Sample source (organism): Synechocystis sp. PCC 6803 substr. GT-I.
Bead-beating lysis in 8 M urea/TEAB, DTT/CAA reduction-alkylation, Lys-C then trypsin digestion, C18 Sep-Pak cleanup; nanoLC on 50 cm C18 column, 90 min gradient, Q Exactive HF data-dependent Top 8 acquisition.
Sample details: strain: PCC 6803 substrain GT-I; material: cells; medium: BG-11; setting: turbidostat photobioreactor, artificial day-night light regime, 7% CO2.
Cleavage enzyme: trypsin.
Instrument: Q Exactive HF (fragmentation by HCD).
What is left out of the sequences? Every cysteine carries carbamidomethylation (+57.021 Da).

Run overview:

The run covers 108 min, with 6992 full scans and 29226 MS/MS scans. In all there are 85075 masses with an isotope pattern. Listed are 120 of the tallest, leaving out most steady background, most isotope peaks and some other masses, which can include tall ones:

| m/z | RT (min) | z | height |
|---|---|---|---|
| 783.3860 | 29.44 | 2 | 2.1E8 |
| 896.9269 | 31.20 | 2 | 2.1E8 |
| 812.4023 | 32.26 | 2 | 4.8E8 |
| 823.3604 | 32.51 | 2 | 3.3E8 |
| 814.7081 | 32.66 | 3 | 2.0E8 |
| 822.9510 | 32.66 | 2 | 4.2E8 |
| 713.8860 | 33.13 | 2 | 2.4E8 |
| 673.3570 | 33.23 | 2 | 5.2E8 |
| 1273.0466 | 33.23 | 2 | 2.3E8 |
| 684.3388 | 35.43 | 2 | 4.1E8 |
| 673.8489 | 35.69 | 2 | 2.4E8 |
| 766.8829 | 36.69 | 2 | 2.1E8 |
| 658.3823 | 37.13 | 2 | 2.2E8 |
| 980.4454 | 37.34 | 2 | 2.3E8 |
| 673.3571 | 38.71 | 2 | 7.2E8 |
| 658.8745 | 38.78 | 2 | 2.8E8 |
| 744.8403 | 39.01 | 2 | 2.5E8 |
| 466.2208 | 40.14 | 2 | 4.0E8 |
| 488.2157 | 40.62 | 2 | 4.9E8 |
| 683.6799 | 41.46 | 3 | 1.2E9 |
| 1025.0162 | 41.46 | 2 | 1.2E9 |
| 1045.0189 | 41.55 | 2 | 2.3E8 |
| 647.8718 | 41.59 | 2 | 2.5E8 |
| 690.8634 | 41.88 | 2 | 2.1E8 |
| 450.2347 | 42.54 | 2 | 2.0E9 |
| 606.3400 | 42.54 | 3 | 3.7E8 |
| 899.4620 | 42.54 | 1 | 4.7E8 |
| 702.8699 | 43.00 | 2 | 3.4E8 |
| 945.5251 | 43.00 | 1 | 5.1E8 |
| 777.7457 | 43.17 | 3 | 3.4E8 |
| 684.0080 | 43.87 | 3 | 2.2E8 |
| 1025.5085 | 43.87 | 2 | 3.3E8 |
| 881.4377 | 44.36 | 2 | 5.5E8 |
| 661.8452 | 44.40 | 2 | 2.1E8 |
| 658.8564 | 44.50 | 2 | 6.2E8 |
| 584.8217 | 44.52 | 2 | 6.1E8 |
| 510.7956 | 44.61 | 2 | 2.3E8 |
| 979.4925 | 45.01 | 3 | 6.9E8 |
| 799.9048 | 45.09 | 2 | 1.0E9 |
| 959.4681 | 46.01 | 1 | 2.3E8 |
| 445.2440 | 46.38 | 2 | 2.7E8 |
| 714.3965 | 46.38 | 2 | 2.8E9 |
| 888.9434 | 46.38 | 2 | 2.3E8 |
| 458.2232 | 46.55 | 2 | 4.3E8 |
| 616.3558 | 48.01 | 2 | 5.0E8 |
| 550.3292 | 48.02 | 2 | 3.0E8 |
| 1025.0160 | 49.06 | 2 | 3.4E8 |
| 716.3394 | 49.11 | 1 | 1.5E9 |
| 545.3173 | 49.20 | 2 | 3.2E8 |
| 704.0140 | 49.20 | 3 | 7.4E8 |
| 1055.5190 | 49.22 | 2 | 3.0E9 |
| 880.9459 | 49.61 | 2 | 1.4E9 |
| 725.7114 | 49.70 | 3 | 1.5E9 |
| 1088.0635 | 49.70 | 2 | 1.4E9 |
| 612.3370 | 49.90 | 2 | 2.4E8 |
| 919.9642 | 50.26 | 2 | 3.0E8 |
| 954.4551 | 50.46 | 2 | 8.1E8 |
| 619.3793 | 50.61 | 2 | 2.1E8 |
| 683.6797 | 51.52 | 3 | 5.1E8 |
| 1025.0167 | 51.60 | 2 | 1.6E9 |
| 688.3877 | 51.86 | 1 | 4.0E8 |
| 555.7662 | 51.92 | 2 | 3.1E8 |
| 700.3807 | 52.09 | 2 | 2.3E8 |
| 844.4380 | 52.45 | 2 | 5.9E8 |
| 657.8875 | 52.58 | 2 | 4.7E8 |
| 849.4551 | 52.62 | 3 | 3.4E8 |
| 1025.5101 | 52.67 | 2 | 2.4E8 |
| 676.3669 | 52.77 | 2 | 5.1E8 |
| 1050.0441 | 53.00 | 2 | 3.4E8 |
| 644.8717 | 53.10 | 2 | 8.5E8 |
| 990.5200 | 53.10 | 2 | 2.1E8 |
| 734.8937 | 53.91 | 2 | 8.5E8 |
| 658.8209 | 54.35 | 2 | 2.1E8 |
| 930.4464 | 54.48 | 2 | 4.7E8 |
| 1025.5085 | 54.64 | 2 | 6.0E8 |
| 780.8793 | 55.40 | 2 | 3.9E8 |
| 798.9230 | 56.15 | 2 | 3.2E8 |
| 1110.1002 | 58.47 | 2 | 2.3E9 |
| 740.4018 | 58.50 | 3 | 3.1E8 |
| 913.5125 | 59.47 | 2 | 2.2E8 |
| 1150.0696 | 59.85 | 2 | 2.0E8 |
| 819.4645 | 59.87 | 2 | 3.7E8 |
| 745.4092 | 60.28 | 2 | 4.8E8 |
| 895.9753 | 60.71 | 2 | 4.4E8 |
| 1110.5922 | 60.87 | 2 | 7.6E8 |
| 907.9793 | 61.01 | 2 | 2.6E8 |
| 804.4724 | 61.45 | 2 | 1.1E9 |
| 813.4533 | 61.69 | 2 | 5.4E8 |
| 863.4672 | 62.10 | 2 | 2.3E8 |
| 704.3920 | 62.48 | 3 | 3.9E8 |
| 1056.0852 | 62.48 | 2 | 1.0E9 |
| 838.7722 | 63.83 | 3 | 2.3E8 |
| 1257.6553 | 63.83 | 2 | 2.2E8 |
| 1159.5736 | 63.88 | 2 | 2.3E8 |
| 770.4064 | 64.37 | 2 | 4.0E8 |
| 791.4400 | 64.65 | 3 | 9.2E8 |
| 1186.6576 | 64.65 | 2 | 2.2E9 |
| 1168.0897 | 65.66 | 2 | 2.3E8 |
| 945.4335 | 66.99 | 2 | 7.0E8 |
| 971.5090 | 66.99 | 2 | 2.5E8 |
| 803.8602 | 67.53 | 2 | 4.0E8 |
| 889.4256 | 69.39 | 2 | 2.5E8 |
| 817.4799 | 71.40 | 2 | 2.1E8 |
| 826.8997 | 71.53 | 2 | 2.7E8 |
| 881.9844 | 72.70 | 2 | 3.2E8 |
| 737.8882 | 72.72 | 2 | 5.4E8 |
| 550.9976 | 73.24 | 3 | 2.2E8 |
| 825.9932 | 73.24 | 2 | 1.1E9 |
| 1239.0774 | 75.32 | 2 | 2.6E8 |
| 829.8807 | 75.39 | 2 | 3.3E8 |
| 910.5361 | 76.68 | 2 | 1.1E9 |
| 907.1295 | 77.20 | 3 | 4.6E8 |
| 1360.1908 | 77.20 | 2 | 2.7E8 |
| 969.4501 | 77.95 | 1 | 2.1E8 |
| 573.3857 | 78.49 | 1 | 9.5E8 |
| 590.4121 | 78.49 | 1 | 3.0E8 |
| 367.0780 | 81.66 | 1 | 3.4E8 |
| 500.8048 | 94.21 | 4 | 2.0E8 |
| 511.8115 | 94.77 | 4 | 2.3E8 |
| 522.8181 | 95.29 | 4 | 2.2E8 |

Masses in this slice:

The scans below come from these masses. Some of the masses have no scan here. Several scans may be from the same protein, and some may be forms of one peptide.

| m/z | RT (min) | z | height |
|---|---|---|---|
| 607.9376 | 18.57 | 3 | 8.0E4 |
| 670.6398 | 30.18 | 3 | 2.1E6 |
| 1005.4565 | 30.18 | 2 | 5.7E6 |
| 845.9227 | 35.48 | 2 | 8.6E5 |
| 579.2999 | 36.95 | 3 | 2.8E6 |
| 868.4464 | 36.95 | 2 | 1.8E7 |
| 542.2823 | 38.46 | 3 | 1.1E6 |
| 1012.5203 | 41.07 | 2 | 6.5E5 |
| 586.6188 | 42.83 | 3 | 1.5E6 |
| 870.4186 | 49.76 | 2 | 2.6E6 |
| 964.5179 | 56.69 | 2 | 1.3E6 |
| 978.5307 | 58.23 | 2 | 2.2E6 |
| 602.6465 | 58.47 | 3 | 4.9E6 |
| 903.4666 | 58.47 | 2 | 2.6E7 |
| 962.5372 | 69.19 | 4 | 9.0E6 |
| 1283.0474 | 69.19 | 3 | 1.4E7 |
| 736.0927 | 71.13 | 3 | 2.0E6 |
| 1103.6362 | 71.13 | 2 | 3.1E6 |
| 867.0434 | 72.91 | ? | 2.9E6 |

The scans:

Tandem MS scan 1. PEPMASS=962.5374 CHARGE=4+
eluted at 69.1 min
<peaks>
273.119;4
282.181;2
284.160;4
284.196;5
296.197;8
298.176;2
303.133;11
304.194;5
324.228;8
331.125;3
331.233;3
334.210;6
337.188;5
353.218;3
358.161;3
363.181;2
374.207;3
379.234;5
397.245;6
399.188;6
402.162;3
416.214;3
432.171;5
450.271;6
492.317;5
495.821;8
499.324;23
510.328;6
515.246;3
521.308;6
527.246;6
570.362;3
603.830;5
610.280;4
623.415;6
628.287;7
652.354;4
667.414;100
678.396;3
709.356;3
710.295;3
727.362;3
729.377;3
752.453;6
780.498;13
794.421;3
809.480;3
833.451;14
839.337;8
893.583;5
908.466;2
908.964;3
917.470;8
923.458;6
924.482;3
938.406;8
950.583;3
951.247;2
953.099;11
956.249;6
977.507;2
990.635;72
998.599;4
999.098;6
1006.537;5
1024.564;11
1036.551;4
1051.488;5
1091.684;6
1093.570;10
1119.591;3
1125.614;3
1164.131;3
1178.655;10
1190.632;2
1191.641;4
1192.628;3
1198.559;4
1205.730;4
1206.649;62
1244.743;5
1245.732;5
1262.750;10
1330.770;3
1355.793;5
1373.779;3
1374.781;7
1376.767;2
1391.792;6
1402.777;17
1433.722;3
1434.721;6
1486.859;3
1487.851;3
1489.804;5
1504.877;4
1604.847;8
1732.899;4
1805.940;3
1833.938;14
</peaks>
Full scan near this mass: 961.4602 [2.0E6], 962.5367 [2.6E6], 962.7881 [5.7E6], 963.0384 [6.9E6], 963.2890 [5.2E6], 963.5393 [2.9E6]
Ranked matches:
1. GLIETYRPYLPVSDQTPVVTLLEGNTPLIPAPAIAK | 0.99
Source protein: Threonine synthase (thrC, P74193)
Marked peaks:
273.12 → int GNT
282.18 → int IPA
284.16 → int PVS
284.20 → b3
296.20 → int PVV
298.18 → int TPV
324.23 → int PLI
331.13 → int SDQ
331.23 → y3
334.21 → y7++
337.19 → int PAPA
353.22 → int APAI
374.21 → int PYL
379.23 → int IPAP
397.25 → int LPVS
399.19 → int PVSD
402.16 → int EGNT
432.17 → int SDQT
450.27 → int PAPAI
492.32 → int PLIPA
495.82 → y10++
499.32 → y5
510.33 → int PVVTL
521.31 → int PAPAIA
527.25 → int PVSDQ
570.36 → y6
603.83 → b10++
623.42 → int PVVTLL
652.35 → b11++
667.41 → y7
780.50 → y8
809.48 → y16++
833.45 → b7
893.58 → y9
908.47 → b16-H2O++
908.96 → b16-NH3++
917.47 → b16++
990.64 → y10
998.60 → y20-H2O++
999.10 → y20-NH3++
1006.54 → b18-H2O++
1091.68 → y11
1093.57 → b9
1178.66 → a10
1205.73 → y12
1206.65 → b10
1244.74 → y13-H2O
1245.73 → y13-NH3
1262.75 → y13
1373.78 → y14-H2O
1374.78 → a12
1391.79 → y14
1402.78 → b12
1486.86 → y15-H2O
1487.85 → y15-NH3
1489.80 → b13
1504.88 → y15
1604.85 → b14
1732.90 → b15
1805.94 → a16
1833.94 → b16

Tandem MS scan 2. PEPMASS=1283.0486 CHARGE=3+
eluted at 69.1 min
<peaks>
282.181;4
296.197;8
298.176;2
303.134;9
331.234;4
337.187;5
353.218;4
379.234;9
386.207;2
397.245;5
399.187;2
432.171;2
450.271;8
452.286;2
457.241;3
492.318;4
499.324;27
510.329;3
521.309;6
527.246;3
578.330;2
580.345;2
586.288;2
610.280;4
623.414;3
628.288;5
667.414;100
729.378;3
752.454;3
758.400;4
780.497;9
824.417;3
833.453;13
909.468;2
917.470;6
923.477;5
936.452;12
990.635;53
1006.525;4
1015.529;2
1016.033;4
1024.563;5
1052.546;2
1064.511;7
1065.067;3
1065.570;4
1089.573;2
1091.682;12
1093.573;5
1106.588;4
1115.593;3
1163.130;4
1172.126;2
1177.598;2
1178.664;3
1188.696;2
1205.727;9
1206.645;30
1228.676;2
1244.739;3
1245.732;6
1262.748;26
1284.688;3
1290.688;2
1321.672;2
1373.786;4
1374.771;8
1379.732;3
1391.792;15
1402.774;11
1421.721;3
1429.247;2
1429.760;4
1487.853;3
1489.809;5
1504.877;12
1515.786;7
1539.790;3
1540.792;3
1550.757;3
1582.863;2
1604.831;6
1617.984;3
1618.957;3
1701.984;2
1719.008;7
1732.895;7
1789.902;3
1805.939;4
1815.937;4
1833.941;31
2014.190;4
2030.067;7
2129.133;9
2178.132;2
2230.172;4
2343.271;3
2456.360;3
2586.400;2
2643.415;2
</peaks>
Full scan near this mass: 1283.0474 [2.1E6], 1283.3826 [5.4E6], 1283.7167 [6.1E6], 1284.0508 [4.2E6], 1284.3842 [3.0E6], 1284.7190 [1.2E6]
Same neutral mass as scan 1, at another charge and at about the same time. Recurring here: that scan's y7, y8, y10, y11, y12, y13, y14 and y15.
Ranked matches:
1. GLIETYRPYLPVSDQTPVVTLLEGNTPLIPAPAIAK | 0.99
Source protein: Threonine synthase (thrC, P74193)
Marked peaks:
282.18 → int IPA
296.20 → int PVV
298.18 → int TPV
331.23 → y3
337.19 → int PAPA
353.22 → int APAI
379.23 → int IPAP
397.25 → int LPVS
399.19 → int PVSD
432.17 → int SDQT
450.27 → int PAPAI
457.24 → b8-NH3++
492.32 → int PLIPA
499.32 → y5
510.33 → int PVVTL
521.31 → int PAPAIA
527.25 → int PVSDQ
623.41 → int PVVTLL
667.41 → y7
780.50 → y8
833.45 → b7
917.47 → b16++
990.64 → y10
1006.53 → b18-H2O++
1015.53 → b18++
1016.03 → b18++ isotope
1065.07 → b19++
1065.57 → a9
1091.68 → y11
1093.57 → b9
1106.59 → b20-H2O++
1115.59 → b20++
1163.13 → b21-H2O++
1172.13 → b21++
1178.66 → a10
1188.70 → y12-NH3
1205.73 → y12
1206.65 → b10
1228.68 → b22++
1244.74 → y13-H2O
1245.73 → y13-NH3
1262.75 → y13
1284.69 → b23-NH3++
1373.79 → y14-H2O
1374.77 → y14-NH3
1391.79 → y14
1402.77 → b12
1429.25 → b26++
1429.76 → b26++ isotope
1487.85 → y15-NH3
1489.81 → b13
1504.88 → y15
1604.83 → b14
1701.98 → y17-NH3
1719.01 → y17
1732.90 → b15
1805.94 → a16
1815.94 → b16-H2O
1833.94 → b16
2014.19 → y20
2030.07 → b18
2129.13 → b19
2230.17 → b20
2343.27 → b21
2456.36 → b22

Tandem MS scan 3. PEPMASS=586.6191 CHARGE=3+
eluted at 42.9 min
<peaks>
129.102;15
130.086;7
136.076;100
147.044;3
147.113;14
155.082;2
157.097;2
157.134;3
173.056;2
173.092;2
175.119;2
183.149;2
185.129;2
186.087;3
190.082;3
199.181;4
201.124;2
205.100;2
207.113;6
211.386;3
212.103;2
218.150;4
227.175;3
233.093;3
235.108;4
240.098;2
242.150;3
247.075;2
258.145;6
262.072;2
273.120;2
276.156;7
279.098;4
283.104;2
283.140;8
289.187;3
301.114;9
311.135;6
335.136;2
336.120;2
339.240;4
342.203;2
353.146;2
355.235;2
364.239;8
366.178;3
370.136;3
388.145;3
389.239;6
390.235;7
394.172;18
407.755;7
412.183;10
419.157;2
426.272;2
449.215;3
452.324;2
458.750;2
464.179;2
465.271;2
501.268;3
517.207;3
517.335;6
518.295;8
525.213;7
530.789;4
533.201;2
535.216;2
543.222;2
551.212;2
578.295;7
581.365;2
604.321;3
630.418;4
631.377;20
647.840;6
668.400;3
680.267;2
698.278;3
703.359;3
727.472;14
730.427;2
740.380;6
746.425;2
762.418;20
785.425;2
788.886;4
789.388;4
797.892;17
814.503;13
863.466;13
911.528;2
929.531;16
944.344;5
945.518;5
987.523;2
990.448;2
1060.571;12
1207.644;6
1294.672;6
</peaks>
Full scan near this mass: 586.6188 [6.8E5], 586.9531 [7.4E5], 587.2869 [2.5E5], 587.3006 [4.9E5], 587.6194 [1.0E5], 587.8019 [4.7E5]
Ranked matches:
1. YN(deam)GQSFMDSPLKIEK | 0.99
Source protein: RNA-binding protein (slr0193, Q55765)
Marked peaks:
129.10 → y1-H2O
130.09 → y1-NH3
136.08 → immonium Y
147.11 → y1
173.06 → int N(deam)G
186.09 → int GQ
207.11 → int SF-CO
235.11 → int SF
247.08 → int MD
258.15 → y2-H2O
262.07 → b2-NH3
273.12 → int GQS
276.16 → y2
279.10 → b2
301.11 → int N(deam)GQ
336.12 → b3
339.24 → int PLK
355.24 → y6-H2O++
364.24 → y6++
388.15 → int N(deam)GQS
389.24 → y3
407.76 → y7++
426.27 → int SPLK
452.32 → int PLKI
464.18 → b4
465.27 → y8++
517.34 → y4
530.79 → y9++
533.20 → b5-H2O
551.21 → b5
581.37 → int PLKIE
604.32 → y10++
630.42 → y5
647.84 → y11++
680.27 → b6-H2O
698.28 → b6
703.36 → y12-NH3++
727.47 → y6
740.38 → y13++
788.89 → y14-H2O++
789.39 → y14-NH3++
797.89 → y14++
814.50 → y7
911.53 → y8-H2O
929.53 → y8
944.34 → b8
1060.57 → y9
1207.64 → y10
1294.67 → y11

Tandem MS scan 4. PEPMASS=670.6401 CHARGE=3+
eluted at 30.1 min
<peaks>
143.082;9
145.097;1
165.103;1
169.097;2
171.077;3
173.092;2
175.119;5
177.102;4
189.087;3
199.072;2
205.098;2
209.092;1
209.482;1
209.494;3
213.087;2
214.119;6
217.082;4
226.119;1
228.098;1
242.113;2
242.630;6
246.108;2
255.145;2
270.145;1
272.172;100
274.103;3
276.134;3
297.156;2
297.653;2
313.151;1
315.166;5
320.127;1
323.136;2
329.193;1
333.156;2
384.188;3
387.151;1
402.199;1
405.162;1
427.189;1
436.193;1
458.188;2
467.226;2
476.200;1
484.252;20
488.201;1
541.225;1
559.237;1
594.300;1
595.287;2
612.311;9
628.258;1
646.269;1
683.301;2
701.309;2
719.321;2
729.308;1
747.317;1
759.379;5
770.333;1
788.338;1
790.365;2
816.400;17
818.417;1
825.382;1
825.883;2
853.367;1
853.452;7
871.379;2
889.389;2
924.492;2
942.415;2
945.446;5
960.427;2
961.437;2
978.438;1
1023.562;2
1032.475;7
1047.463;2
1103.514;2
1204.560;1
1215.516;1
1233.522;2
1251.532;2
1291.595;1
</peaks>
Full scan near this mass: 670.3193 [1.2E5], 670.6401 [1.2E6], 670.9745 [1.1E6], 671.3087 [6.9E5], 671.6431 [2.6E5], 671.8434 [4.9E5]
Ranked matches:
1. AAATSTN(deam)TSTASEGFQPDPR | 0.95
Source protein: RNA-binding protein (slr0193, Q55765)
Marked peaks:
143.08 → b2
145.10 → int AT-CO
171.08 → int TS-H2O
173.09 → int AT
175.12 → y1
177.10 → int GF-CO
189.09 → int TS
199.07 → int TN(deam)-H2O
205.10 → int GF
213.09 → int PD
214.12 → b3
217.08 → int TN(deam)
226.12 → int QP
242.63 → y4++
255.15 → y2-NH3
272.17 → y2
274.10 → int SEG
276.13 → int FQ
297.16 → b4-H2O
297.65 → y5-H2O++
315.17 → b4
333.16 → int GFQ
384.19 → b5-H2O
402.20 → b5
405.16 → int TSTN(deam)
467.23 → y4-NH3
484.25 → y4
594.30 → y5-H2O
595.29 → y5-NH3
612.31 → y5
701.31 → b8-H2O
719.32 → b8
759.38 → y6
788.34 → b9-H2O
816.40 → y7
889.39 → b10-H2O
945.45 → y8
960.43 → b11-H2O
978.44 → b11
1032.48 → y9
1047.46 → b12-H2O
1103.51 → y10
1204.56 → y11
1233.52 → b14-H2O
1251.53 → b14
1291.60 → y12

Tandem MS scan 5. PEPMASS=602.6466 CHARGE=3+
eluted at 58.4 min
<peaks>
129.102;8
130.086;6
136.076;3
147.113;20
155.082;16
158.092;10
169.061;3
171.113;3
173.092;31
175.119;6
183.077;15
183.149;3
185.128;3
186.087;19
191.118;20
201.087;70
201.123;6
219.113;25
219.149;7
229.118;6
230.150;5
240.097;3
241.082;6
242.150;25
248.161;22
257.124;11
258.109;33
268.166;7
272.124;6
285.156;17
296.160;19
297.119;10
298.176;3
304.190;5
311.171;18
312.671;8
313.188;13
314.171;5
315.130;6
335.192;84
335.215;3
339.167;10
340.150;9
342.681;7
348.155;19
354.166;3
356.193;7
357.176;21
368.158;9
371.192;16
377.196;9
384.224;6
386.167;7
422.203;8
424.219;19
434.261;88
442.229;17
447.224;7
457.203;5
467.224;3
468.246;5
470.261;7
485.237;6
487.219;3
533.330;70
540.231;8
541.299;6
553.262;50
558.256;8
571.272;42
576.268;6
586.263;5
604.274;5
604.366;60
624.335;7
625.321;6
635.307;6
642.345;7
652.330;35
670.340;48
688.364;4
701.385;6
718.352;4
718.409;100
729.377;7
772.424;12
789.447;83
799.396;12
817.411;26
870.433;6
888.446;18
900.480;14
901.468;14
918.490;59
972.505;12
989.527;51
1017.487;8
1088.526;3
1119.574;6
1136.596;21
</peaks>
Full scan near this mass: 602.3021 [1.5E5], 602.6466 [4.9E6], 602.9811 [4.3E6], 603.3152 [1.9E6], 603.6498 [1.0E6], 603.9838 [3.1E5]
Ranked matches:
1. EALQEVFAEANAVVSTK | 0.99
Source protein: RNA-binding protein (slr0193, Q55765)
Marked peaks:
129.10 → y1-H2O
130.09 → y1-NH3
147.11 → y1
158.09 → int AN-CO
171.11 → int AV
173.09 → a2
183.08 → b2-H2O
185.13 → int AL
186.09 → int AN
191.12 → int FA-CO
201.09 → b2
201.12 → int EV-CO
219.11 → int FA
229.12 → int EV
230.15 → y2-H2O
240.10 → int QE-H2O
242.15 → int LQ
248.16 → y2
257.12 → int ANA
258.11 → int QE
272.12 → int AEA
285.16 → int NAV
296.16 → b3-H2O
297.12 → int EAN-H2O
313.19 → int ALQ
314.17 → b3
315.13 → int EAN
335.19 → y3
339.17 → int QEV-H2O
348.16 → int FAE
356.19 → int ANAV
357.18 → int QEV
371.19 → int LQE
384.22 → int NAVV
386.17 → int AEAN
424.22 → b4-H2O
434.26 → y4
442.23 → b4
447.22 → int EVFA
470.26 → int LQEV
533.33 → y5
553.26 → b5-H2O
571.27 → b5
604.37 → y6
642.35 → a6
652.33 → b6-H2O
670.34 → b6
701.39 → y7-NH3
718.41 → y7
772.42 → y8-NH3
789.45 → y8
799.40 → b7-H2O
817.41 → b7
870.43 → b8-H2O
888.45 → b8
900.48 → y9-H2O
901.47 → y9-NH3
918.49 → y9
972.51 → y10-NH3
989.53 → y10
1017.49 → b9
1088.53 → b10
1119.57 → y11-NH3
1136.60 → y11

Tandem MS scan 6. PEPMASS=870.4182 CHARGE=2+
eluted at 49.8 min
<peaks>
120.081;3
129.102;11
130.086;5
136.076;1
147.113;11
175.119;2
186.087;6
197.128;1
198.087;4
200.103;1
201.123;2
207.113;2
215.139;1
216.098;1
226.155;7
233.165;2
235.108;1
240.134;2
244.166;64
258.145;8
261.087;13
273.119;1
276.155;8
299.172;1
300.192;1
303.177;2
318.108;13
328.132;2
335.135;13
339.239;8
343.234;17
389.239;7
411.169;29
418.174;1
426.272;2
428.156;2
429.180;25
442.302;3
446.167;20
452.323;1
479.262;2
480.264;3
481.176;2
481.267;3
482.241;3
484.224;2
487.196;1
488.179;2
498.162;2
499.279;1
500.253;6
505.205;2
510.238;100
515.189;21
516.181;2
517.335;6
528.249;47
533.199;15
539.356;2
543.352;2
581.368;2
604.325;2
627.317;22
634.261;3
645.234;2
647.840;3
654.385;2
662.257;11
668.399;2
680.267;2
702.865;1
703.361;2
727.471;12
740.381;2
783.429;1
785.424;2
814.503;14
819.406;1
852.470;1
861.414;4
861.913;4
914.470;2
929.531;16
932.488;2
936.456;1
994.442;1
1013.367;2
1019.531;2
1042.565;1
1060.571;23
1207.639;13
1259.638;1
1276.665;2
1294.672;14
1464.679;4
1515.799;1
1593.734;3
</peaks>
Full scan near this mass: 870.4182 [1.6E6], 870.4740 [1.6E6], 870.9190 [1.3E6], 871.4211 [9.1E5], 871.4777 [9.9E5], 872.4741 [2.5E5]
Against scan 3, the neutral mass is about 18.01 Da lighter. Recurring here: scan 3's y7, y8, y9, y10, y10++, y11, y11++ and y13++. Shifted by that mass: scan 3's b2 to 261.09, b3 to 318.11, b4 to 446.17, b5 to 533.20, b6 to 680.27.
Ranked matches:
1. YN(-nh3)GQSFMDSPLKIEK | 0.75
2. something unlisted | 0.25
Source protein: RNA-binding protein (slr0193, Q55765), if the peptide is right
Marked peaks:
120.08 → immonium F
129.10 → y1-H2O
130.09 → y1-NH3
136.08 → immonium Y
147.11 → y1
258.15 → y2-H2O
261.09 → b2
273.12 → int GQS
276.16 → y2
318.11 → b3
339.24 → int PLK
389.24 → y3
418.17 → a4
426.27 → int SPLK
428.16 → b4-H2O
446.17 → b4
452.32 → int PLKI
481.18 → int SFMD
505.21 → a5
515.19 → b5-H2O
517.34 → y4
533.20 → b5
581.37 → int PLKIE
604.33 → y10++
647.84 → y11++
662.26 → b6-H2O
680.27 → b6
702.87 → y12-H2O++
703.36 → y12-NH3++
727.47 → y6
740.38 → y13++
814.50 → y7
861.41 → prec-H2O++
861.91 → prec-NH3++
929.53 → y8
1013.37 → b9
1042.57 → y9-H2O
1060.57 → y9
1207.64 → y10
1276.67 → y11-H2O
1294.67 → y11
1464.68 → b13
1593.73 → b14

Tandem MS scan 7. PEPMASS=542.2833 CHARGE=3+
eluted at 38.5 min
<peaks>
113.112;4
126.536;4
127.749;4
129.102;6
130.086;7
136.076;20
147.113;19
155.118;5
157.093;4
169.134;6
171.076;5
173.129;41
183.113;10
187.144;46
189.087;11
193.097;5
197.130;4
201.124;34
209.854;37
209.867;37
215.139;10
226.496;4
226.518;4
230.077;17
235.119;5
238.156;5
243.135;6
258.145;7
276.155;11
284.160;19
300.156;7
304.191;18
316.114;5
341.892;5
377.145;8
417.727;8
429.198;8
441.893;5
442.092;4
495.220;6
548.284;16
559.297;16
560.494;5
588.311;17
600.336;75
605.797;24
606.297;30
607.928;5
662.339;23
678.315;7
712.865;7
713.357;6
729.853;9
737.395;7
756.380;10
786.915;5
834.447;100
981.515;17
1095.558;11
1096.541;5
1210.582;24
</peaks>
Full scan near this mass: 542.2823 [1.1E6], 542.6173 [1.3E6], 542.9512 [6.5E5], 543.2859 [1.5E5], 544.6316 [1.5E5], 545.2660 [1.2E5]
Ranked matches:
1. ISTLDNFPHPNIEK | 0.99
Source protein: Sll1784 protein (sll1784, P73601)
Marked peaks:
129.10 → y1-H2O
130.09 → y1-NH3
147.11 → y1
171.08 → int ST-H2O
173.13 → a2
183.11 → b2-H2O
187.14 → int TL-CO
189.09 → int ST
197.13 → int TL-H2O
201.12 → b2
215.14 → int TL
230.08 → int DN
235.12 → int PH
243.14 → int IE
258.15 → y2-H2O
276.16 → y2
284.16 → b3-H2O
377.15 → int DNF
417.73 → y7++
441.89 → y11+++
548.28 → y9++
559.30 → int PHPNI
600.34 → y5
605.80 → y10++
606.30 → y10++ isotope
662.34 → y11++
712.87 → y12++
737.40 → y6
756.38 → y13++
834.45 → y7
981.52 → y8
1095.56 → y9
1210.58 → y10

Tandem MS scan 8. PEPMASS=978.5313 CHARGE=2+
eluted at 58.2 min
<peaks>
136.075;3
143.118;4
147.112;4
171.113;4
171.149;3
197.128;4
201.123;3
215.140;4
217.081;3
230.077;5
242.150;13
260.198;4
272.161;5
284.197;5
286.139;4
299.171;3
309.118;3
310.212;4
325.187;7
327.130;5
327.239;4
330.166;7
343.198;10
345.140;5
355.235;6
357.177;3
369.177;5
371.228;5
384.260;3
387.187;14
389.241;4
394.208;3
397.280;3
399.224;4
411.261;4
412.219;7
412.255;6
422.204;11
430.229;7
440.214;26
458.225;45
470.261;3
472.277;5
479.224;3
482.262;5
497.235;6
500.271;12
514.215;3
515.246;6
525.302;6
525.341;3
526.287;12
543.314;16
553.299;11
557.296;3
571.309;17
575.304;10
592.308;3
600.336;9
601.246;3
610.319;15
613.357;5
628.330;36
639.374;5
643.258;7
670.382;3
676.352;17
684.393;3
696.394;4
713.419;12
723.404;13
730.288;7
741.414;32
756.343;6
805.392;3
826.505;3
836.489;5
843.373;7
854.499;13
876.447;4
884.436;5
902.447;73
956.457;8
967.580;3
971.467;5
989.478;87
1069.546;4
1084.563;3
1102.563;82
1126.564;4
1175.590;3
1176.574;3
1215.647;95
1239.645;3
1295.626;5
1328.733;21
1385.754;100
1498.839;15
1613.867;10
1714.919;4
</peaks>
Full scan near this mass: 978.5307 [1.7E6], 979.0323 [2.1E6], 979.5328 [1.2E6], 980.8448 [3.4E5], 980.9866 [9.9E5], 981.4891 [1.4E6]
Ranked matches:
1. AGITDIGIIISPETGEEIK | 0.99
Source protein: Glucose-1-phosphate thymidylyltransferase (rfbA, Q55689)
Marked peaks:
143.12 → int GI-CO
147.11 → y1
171.11 → int GI
197.13 → int IT-H2O
201.12 → int IS
215.14 → int IT
217.08 → int TD
242.15 → b3
260.20 → y2
272.16 → int GIT
284.20 → int IGI
286.14 → int DIG
325.19 → b4-H2O
330.17 → int ITD
343.20 → b4
371.23 → y3-H2O
387.19 → int GITD
389.24 → y3
397.28 → int IGII
399.22 → int DIGI
411.26 → int IISP
430.23 → a5
440.21 → b5-H2O
458.23 → b5
500.27 → y4-H2O
514.22 → int PETGE
543.31 → a6
553.30 → b6-H2O
557.30 → y5-H2O
571.31 → b6
575.30 → y5
600.34 → a7
610.32 → b7-H2O
628.33 → b7
643.26 → int PETGEE
676.35 → y6
713.42 → a8
723.40 → b8-H2O
741.41 → b8
805.39 → y7
826.51 → a9
836.49 → b9-H2O
854.50 → b9
884.44 → y8-H2O
902.45 → y8
967.58 → b10
971.47 → y9-H2O
989.48 → y9
1102.56 → y10
1215.65 → y11
1328.73 → y12
1385.75 → y13
1498.84 → y14
1613.87 → y15
1714.92 → y16

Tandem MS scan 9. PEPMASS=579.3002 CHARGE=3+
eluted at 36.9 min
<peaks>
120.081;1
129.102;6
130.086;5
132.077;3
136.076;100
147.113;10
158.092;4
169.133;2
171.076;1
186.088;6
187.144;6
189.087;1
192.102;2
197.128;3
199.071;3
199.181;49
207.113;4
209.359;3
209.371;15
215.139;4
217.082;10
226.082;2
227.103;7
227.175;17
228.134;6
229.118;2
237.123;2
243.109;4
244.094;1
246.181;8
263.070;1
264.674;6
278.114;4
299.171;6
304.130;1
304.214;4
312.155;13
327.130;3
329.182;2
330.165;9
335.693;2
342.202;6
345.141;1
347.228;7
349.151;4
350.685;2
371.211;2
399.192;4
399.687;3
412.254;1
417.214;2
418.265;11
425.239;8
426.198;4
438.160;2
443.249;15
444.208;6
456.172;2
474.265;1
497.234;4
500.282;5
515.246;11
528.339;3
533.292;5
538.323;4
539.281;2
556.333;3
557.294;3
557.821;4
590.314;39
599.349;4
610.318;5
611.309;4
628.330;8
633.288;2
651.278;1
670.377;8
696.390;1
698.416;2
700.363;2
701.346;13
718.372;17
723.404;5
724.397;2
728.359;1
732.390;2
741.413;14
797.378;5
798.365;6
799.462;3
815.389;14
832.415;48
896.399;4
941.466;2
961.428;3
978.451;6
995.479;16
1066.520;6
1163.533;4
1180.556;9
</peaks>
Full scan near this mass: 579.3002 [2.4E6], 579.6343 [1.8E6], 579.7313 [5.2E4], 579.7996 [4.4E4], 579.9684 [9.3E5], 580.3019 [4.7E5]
Ranked matches:
1. IIDTINAYNQGDATVK | 0.99
Source protein: Sll1784 protein (sll1784, P73601)
Marked peaks:
129.10 → y1-H2O
130.09 → y1-NH3
136.08 → immonium Y
147.11 → y1
158.09 → int NA-CO
186.09 → int NA
187.14 → int TI-CO
189.09 → int DT-CO
197.13 → int TI-H2O
199.07 → int DT-H2O
199.18 → a2
215.14 → int TI
217.08 → int DT
227.18 → b2
228.13 → int IN
229.12 → int ID
243.11 → int NQ
244.09 → int GDA
246.18 → y2
278.11 → int YN
299.17 → int INA
312.16 → int IDT-H2O
329.18 → int TIN
330.17 → int IDT
342.20 → b3
345.14 → int GDAT
347.23 → y3
349.15 → int NAY
350.69 → y7-H2O++
418.27 → y4
425.24 → b4-H2O
443.25 → b4
444.21 → int DTIN
528.34 → a5
533.29 → y5
538.32 → b5-H2O
556.33 → b5
590.31 → y6
670.38 → b6
700.36 → y7-H2O
701.35 → y7-NH3
718.37 → y7
723.40 → b7-H2O
741.41 → b7
815.39 → y8-NH3
832.42 → y8
978.45 → y9-NH3
995.48 → y9
1066.52 → y10
1163.53 → y11-NH3
1180.56 → y11

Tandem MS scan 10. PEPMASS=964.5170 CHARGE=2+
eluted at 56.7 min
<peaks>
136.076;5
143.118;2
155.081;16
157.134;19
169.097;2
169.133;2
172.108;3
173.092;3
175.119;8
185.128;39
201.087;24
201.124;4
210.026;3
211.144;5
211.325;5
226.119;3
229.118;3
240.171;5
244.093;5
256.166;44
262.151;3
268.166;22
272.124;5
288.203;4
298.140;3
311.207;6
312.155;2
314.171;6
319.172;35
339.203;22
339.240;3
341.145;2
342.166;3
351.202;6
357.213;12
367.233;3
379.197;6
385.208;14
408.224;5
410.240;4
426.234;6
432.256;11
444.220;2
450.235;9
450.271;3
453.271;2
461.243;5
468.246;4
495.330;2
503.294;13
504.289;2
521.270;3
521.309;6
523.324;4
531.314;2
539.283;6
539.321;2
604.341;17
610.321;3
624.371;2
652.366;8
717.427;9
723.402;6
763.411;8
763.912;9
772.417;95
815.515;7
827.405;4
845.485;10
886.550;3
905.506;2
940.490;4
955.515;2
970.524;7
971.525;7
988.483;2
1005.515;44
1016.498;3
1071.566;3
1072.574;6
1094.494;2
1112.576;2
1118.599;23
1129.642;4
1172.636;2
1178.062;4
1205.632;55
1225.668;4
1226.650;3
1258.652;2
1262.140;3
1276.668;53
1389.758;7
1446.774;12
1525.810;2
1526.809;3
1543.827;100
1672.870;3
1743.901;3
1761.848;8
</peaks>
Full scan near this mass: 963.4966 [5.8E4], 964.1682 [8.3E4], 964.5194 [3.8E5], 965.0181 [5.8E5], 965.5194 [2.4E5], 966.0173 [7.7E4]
Ranked matches:
1. ALAEPGLASICQLTAIGSR | 0.99
Source protein: 4-hydroxythreonine-4-phosphate dehydrogenase (pdxA, Q55982)
Marked peaks:
157.13 → a2
173.09 → int TA
175.12 → y1
185.13 → b2
201.09 → int AE
201.12 → int SI
256.17 → b3
262.15 → y2
298.14 → int AEP
314.17 → int LAE
319.17 → y3
339.20 → int PGLA
357.21 → a4
385.21 → b4
426.23 → int PGLAS
432.26 → y4
503.29 → y5
521.27 → b6-H2O
539.28 → b6
539.32 → int PGLASI
604.34 → y6
624.37 → a7
652.37 → b7
717.43 → y7
723.40 → b8
763.41 → y15-H2O++
763.91 → y15-H2O++ isotope
772.42 → y15++
845.49 → y8
905.51 → b10-H2O
955.52 → prec-H2O++
988.48 → y9-NH3
1005.52 → y9
1118.60 → y10
1205.63 → y11
1258.65 → y12-H2O
1276.67 → y12
1389.76 → y13
1446.77 → y14
1525.81 → y15-H2O
1526.81 → y15-NH3
1543.83 → y15
1672.87 → y16
1743.90 → y17
Probable second peptide in the scan: GPLVAVDDRNQLYEFVTPDQVGDIVK, 3+, precursor 963.17. Ions: b2 155.08, b3 268.17, b4 367.23, y5 531.31, y9 970.52, y10 1071.57

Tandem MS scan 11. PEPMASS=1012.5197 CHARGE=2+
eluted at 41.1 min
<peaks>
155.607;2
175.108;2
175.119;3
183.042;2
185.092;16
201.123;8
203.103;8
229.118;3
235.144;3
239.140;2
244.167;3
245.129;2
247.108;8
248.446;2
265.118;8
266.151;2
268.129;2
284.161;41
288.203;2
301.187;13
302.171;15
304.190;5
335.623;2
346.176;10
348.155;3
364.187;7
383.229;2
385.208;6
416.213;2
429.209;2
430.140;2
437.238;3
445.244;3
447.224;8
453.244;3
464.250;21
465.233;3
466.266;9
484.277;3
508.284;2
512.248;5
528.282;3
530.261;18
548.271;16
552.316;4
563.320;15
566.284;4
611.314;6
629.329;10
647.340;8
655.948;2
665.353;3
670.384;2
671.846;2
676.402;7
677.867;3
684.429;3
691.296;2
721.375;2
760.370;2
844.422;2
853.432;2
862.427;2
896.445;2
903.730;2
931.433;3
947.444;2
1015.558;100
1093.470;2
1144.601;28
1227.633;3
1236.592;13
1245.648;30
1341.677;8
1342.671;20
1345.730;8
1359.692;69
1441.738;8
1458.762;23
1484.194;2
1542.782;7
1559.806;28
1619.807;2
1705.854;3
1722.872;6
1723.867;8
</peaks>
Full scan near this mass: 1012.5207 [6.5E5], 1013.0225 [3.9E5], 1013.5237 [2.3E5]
Ranked matches:
1. TTVYTVNTEPNQIVYGPK | 0.99
Source protein: Sll1784 protein (sll1784, P73601)
Marked peaks:
175.11 → a2
185.09 → b2-H2O
201.12 → int TV
203.10 → b2
244.17 → y2
247.11 → int YT-H2O
265.12 → int YT
284.16 → b3-H2O
301.19 → y3
302.17 → b3
346.18 → int TVY-H2O
364.19 → int TVY
416.21 → int TVNT
437.24 → a4
447.22 → b4-H2O
453.24 → int PNQI
464.25 → y4
465.23 → b4
508.28 → y9++
548.27 → b5-H2O
552.32 → int PNQIV
563.32 → y5
566.28 → b5
647.34 → b6-H2O
665.35 → b6
676.40 → y6
721.38 → y13-NH3++
853.43 → y15-NH3++
862.43 → b8-H2O
1015.56 → y9
1144.60 → y10
1227.63 → y11-H2O
1245.65 → y11
1341.68 → y12-H2O
1342.67 → y12-NH3
1359.69 → y12
1441.74 → y13-NH3
1458.76 → y13
1542.78 → b14-H2O
1559.81 → y14
1705.85 → b15-H2O
1722.87 → y15
1723.87 → b15

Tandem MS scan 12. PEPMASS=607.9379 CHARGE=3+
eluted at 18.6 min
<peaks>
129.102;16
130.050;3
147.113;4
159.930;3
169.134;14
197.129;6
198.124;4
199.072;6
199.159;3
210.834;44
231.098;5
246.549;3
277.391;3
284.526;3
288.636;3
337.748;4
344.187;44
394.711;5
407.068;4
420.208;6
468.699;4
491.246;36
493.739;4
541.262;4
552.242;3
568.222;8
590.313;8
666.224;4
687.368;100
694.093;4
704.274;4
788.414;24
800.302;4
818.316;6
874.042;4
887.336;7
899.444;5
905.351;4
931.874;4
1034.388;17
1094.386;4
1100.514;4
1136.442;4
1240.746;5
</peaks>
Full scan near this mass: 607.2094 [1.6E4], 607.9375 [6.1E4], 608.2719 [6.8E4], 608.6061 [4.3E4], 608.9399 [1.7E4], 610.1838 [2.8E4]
Ranked matches:
1. SKDDEEGGSETPVASGEK | 0.99
Source protein: RNA-binding protein (slr0193, Q55765)
Marked peaks:
129.10 → y1-H2O
147.11 → y1
169.13 → int PV-CO
197.13 → int PV
198.12 → b2-H2O
231.10 → int ET
344.19 → y7++
394.71 → y8++
420.21 → y4
491.25 → y5
493.74 → y10-H2O++
541.26 → int PVASGE
568.22 → b11++
590.31 → y6
687.37 → y7
704.27 → b6
788.41 → y8
800.30 → b8-H2O
818.32 → b8
887.34 → b9-H2O
899.44 → y9-H2O
905.35 → b9
1034.39 → b10
1100.51 → y12-H2O

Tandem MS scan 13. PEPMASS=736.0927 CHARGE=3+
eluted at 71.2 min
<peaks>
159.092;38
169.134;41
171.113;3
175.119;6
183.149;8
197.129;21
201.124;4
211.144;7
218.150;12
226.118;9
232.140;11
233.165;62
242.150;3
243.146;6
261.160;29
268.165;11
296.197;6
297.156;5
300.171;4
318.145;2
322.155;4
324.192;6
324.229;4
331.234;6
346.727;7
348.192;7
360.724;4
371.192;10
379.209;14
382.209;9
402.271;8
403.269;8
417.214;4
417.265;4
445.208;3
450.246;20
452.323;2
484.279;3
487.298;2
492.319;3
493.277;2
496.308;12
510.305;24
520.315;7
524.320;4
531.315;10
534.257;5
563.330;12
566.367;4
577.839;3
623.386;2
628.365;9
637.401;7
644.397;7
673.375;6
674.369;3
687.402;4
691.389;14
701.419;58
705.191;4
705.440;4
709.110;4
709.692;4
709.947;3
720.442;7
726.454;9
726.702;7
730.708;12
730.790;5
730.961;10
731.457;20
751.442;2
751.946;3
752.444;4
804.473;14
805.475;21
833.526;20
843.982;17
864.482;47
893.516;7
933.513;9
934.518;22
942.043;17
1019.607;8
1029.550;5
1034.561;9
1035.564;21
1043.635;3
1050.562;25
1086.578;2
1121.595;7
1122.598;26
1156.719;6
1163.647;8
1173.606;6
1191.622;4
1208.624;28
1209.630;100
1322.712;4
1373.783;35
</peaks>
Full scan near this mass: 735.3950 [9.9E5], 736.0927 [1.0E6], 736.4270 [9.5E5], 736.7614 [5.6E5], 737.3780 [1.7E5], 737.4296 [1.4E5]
Ranked matches:
1. (pyro)-QLVPVANKPILWYGIEAIAK | 0.99
Source protein: Glucose-1-phosphate thymidylyltransferase (rfbA, Q55689)
Marked peaks:
159.09 → immonium W
197.13 → a2
201.12 → y2-NH3
218.15 → y2
268.17 → int PVA
296.20 → a3
324.19 → b3
324.23 → int PIL
331.23 → y3
371.19 → int GIEA
382.21 → int PVAN
402.27 → y4
452.32 → int KPIL
492.32 → a5
510.31 → int PILW
520.32 → b5
531.32 → y5
628.37 → y17+++
644.40 → y6
673.38 → int PILWY
687.40 → y12++
701.42 → y7
751.44 → y13++
751.95 → y13++ isotope
752.44 → y13++ 2nd isotope
843.98 → y15++
864.48 → y8
893.52 → y16++
942.04 → y17++
1043.64 → b10
1050.56 → y9
1156.72 → b11
1163.65 → y10
1373.78 → y12
Probable second peptide in the scan: FLSSTELQIAFGR, 2+, precursor 734.89. Ions: y1 175.12, y2 232.14, b2 261.16, b3 348.19, y3 379.21, y4 450.25, y5 563.33, y6 691.39, y7 804.47, y8 933.51, y9 1034.56, y10 1121.60, y11 1208.62

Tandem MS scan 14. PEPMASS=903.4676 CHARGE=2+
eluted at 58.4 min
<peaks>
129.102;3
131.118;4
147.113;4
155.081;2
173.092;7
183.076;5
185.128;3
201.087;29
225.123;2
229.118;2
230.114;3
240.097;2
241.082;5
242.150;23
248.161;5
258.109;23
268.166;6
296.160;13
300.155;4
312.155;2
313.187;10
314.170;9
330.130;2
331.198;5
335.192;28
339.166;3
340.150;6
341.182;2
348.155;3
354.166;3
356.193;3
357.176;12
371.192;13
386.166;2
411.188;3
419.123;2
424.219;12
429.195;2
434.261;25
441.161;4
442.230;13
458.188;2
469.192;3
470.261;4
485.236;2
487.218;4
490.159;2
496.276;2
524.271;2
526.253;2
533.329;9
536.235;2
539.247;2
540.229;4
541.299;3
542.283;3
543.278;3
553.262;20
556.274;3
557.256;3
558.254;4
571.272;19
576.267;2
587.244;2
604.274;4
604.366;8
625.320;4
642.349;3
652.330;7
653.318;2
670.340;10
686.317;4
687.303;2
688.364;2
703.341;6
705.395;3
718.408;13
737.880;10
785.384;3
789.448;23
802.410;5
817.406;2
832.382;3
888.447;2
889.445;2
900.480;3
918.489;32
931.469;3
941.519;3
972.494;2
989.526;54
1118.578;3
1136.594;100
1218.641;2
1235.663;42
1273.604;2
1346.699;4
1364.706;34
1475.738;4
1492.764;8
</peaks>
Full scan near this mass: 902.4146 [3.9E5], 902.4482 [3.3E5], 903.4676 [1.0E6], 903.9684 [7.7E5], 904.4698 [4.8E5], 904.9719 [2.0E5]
Same neutral mass as scan 5, in a different charge state and at about the same time. The peaks in common include that scan's y4, y5, y6, y7, y8, y9, y10 and y11.
Ranked matches:
1. EALQEVFAEANAVVSTK | 0.99
Source protein: RNA-binding protein (slr0193, Q55765)
Marked peaks:
129.10 → y1-H2O
147.11 → y1
173.09 → a2
183.08 → b2-H2O
185.13 → int AL
201.09 → b2
229.12 → int EV
230.11 → int QE-CO
240.10 → int QE-H2O
242.15 → int LQ
248.16 → y2
258.11 → int QE
296.16 → b3-H2O
313.19 → int ALQ
314.17 → b3
335.19 → y3
339.17 → int QEV-H2O
348.16 → int FAE
356.19 → int ANAV
357.18 → int QEV
371.19 → int LQE
386.17 → int AEAN
424.22 → b4-H2O
434.26 → y4
442.23 → b4
470.26 → int LQEV
533.33 → y5
543.28 → a5
553.26 → b5-H2O
571.27 → b5
604.37 → y6
642.35 → a6
652.33 → b6-H2O
653.32 → b6-NH3
670.34 → b6
718.41 → y7
737.88 → y14-H2O++
789.45 → y8
817.41 → b7
888.45 → b8
900.48 → y9-H2O
918.49 → y9
972.49 → y10-NH3
989.53 → y10
1118.58 → y11-H2O
1136.59 → y11
1218.64 → y12-NH3
1235.66 → y12
1273.60 → b12
1346.70 → y13-H2O
1364.71 → y13
1475.74 → y14-NH3
1492.76 → y14

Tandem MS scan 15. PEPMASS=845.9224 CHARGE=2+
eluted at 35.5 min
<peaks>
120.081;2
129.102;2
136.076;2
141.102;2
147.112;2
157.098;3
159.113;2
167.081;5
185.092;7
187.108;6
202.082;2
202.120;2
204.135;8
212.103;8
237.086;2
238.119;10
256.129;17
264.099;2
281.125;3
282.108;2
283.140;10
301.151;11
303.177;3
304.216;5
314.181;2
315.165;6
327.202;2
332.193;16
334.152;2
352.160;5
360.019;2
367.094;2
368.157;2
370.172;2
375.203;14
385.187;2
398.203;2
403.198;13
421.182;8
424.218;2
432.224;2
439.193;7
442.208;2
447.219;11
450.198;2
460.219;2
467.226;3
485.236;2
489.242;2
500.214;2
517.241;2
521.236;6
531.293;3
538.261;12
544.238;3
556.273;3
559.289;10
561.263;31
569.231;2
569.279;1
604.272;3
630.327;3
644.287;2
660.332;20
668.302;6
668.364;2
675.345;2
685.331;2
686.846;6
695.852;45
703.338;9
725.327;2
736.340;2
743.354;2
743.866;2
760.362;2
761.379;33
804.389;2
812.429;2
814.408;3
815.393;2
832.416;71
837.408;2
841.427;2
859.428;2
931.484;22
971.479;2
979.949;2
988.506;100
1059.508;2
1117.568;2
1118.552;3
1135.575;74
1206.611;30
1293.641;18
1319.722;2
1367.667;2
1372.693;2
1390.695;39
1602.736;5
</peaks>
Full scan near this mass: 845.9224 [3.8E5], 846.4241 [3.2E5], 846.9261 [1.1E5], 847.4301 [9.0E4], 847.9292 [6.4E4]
Ranked matches:
1. VSNPSAFGVATVNDQGK | 0.99
Source protein: Glucose-1-phosphate thymidylyltransferase (rfbA, Q55689)
Marked peaks:
120.08 → immonium F
129.10 → y1-H2O
147.11 → y1
157.10 → int GV
159.11 → a2
167.08 → int PS-H2O
185.09 → int PS
187.11 → b2
202.08 → int SN
204.14 → y2
212.10 → int NP
238.12 → int PSA-H2O
256.13 → int PSA
283.14 → b3-H2O
301.15 → b3
314.18 → y3-H2O
315.17 → y3-NH3
332.19 → y3
370.17 → int NPSA
375.20 → int AFGV
398.20 → b4
403.20 → int PSAF
447.22 → y4
460.22 → int PSAFG
467.23 → b5-H2O
485.24 → b5
538.26 → b6-H2O
544.24 → y5-NH3
556.27 → b6
559.29 → y11-H2O++
561.26 → y5
660.33 → y6
675.35 → a7
685.33 → b7-H2O
686.85 → y14-H2O++
695.85 → y14++
703.34 → b7
743.87 → y15-H2O++
760.36 → b8
761.38 → y7
814.41 → y8-H2O
815.39 → y8-NH3
832.42 → y8
837.41 → prec-NH3++
841.43 → b9-H2O
859.43 → b9
931.48 → y9
971.48 → y10-NH3
988.51 → y10
1117.57 → y11-H2O
1118.55 → y11-NH3
1135.58 → y11
1206.61 → y12
1293.64 → y13
1372.69 → y14-H2O
1390.70 → y14

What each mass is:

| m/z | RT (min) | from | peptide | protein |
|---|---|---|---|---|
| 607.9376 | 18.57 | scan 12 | SKDDEEGGSETPVASGEK | RNA-binding protein (Q55765) |
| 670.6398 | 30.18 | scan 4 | AAATSTN(deam)TSTASEGFQPDPR | RNA-binding protein (Q55765) |
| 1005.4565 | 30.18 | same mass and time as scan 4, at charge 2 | AAATSTN(deam)TSTASEGFQPDPR | RNA-binding protein (Q55765) |
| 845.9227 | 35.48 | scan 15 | VSNPSAFGVATVNDQGK | rfbA |
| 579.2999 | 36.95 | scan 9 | IIDTINAYNQGDATVK | Sll1784 protein (P73601) |
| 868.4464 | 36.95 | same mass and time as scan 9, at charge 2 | IIDTINAYNQGDATVK | Sll1784 protein (P73601) |
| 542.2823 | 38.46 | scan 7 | ISTLDNFPHPNIEK | Sll1784 protein (P73601) |
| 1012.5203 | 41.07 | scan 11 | TTVYTVNTEPNQIVYGPK | Sll1784 protein (P73601) |
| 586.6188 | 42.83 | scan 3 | YN(deam)GQSFMDSPLKIEK | RNA-binding protein (Q55765) |
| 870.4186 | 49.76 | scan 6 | YN(-nh3)GQSFMDSPLKIEK (uncertain) | RNA-binding protein (Q55765), if the peptide is right |
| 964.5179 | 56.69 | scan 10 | ALAEPGLASICQLTAIGSR | pdxA |
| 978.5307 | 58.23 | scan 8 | AGITDIGIIISPETGEEIK | rfbA |
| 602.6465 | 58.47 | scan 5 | EALQEVFAEANAVVSTK | RNA-binding protein (Q55765) |
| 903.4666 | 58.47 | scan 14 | EALQEVFAEANAVVSTK | RNA-binding protein (Q55765) |
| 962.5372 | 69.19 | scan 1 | GLIETYRPYLPVSDQTPVVTLLEGNTPLIPAPAIAK | thrC |
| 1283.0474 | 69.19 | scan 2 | GLIETYRPYLPVSDQTPVVTLLEGNTPLIPAPAIAK | thrC |
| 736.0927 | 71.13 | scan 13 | (pyro)-QLVPVANKPILWYGIEAIAK | rfbA |
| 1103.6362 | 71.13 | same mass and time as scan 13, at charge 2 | (pyro)-QLVPVANKPILWYGIEAIAK | rfbA |
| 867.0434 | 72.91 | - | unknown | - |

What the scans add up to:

- Scans 3, 4, 5, 12 and 14: 4 peptides of RNA-binding protein (slr0193, Q55765). These scans cover residues 18-34, 65-79, 84-101 and 116-135 of its 151 residues. Scan 6 may belong here too.
- Scans 7, 9 and 11: 3 peptides of Sll1784 protein (sll1784, P73601). These scans cover residues 34-47, 127-144 and 250-265 of its 267 residues.
- Scans 8, 13 and 15: 3 peptides of Glucose-1-phosphate thymidylyltransferase (rfbA, Q55689). These scans cover residues 52-90 and 164-180 of its 393 residues.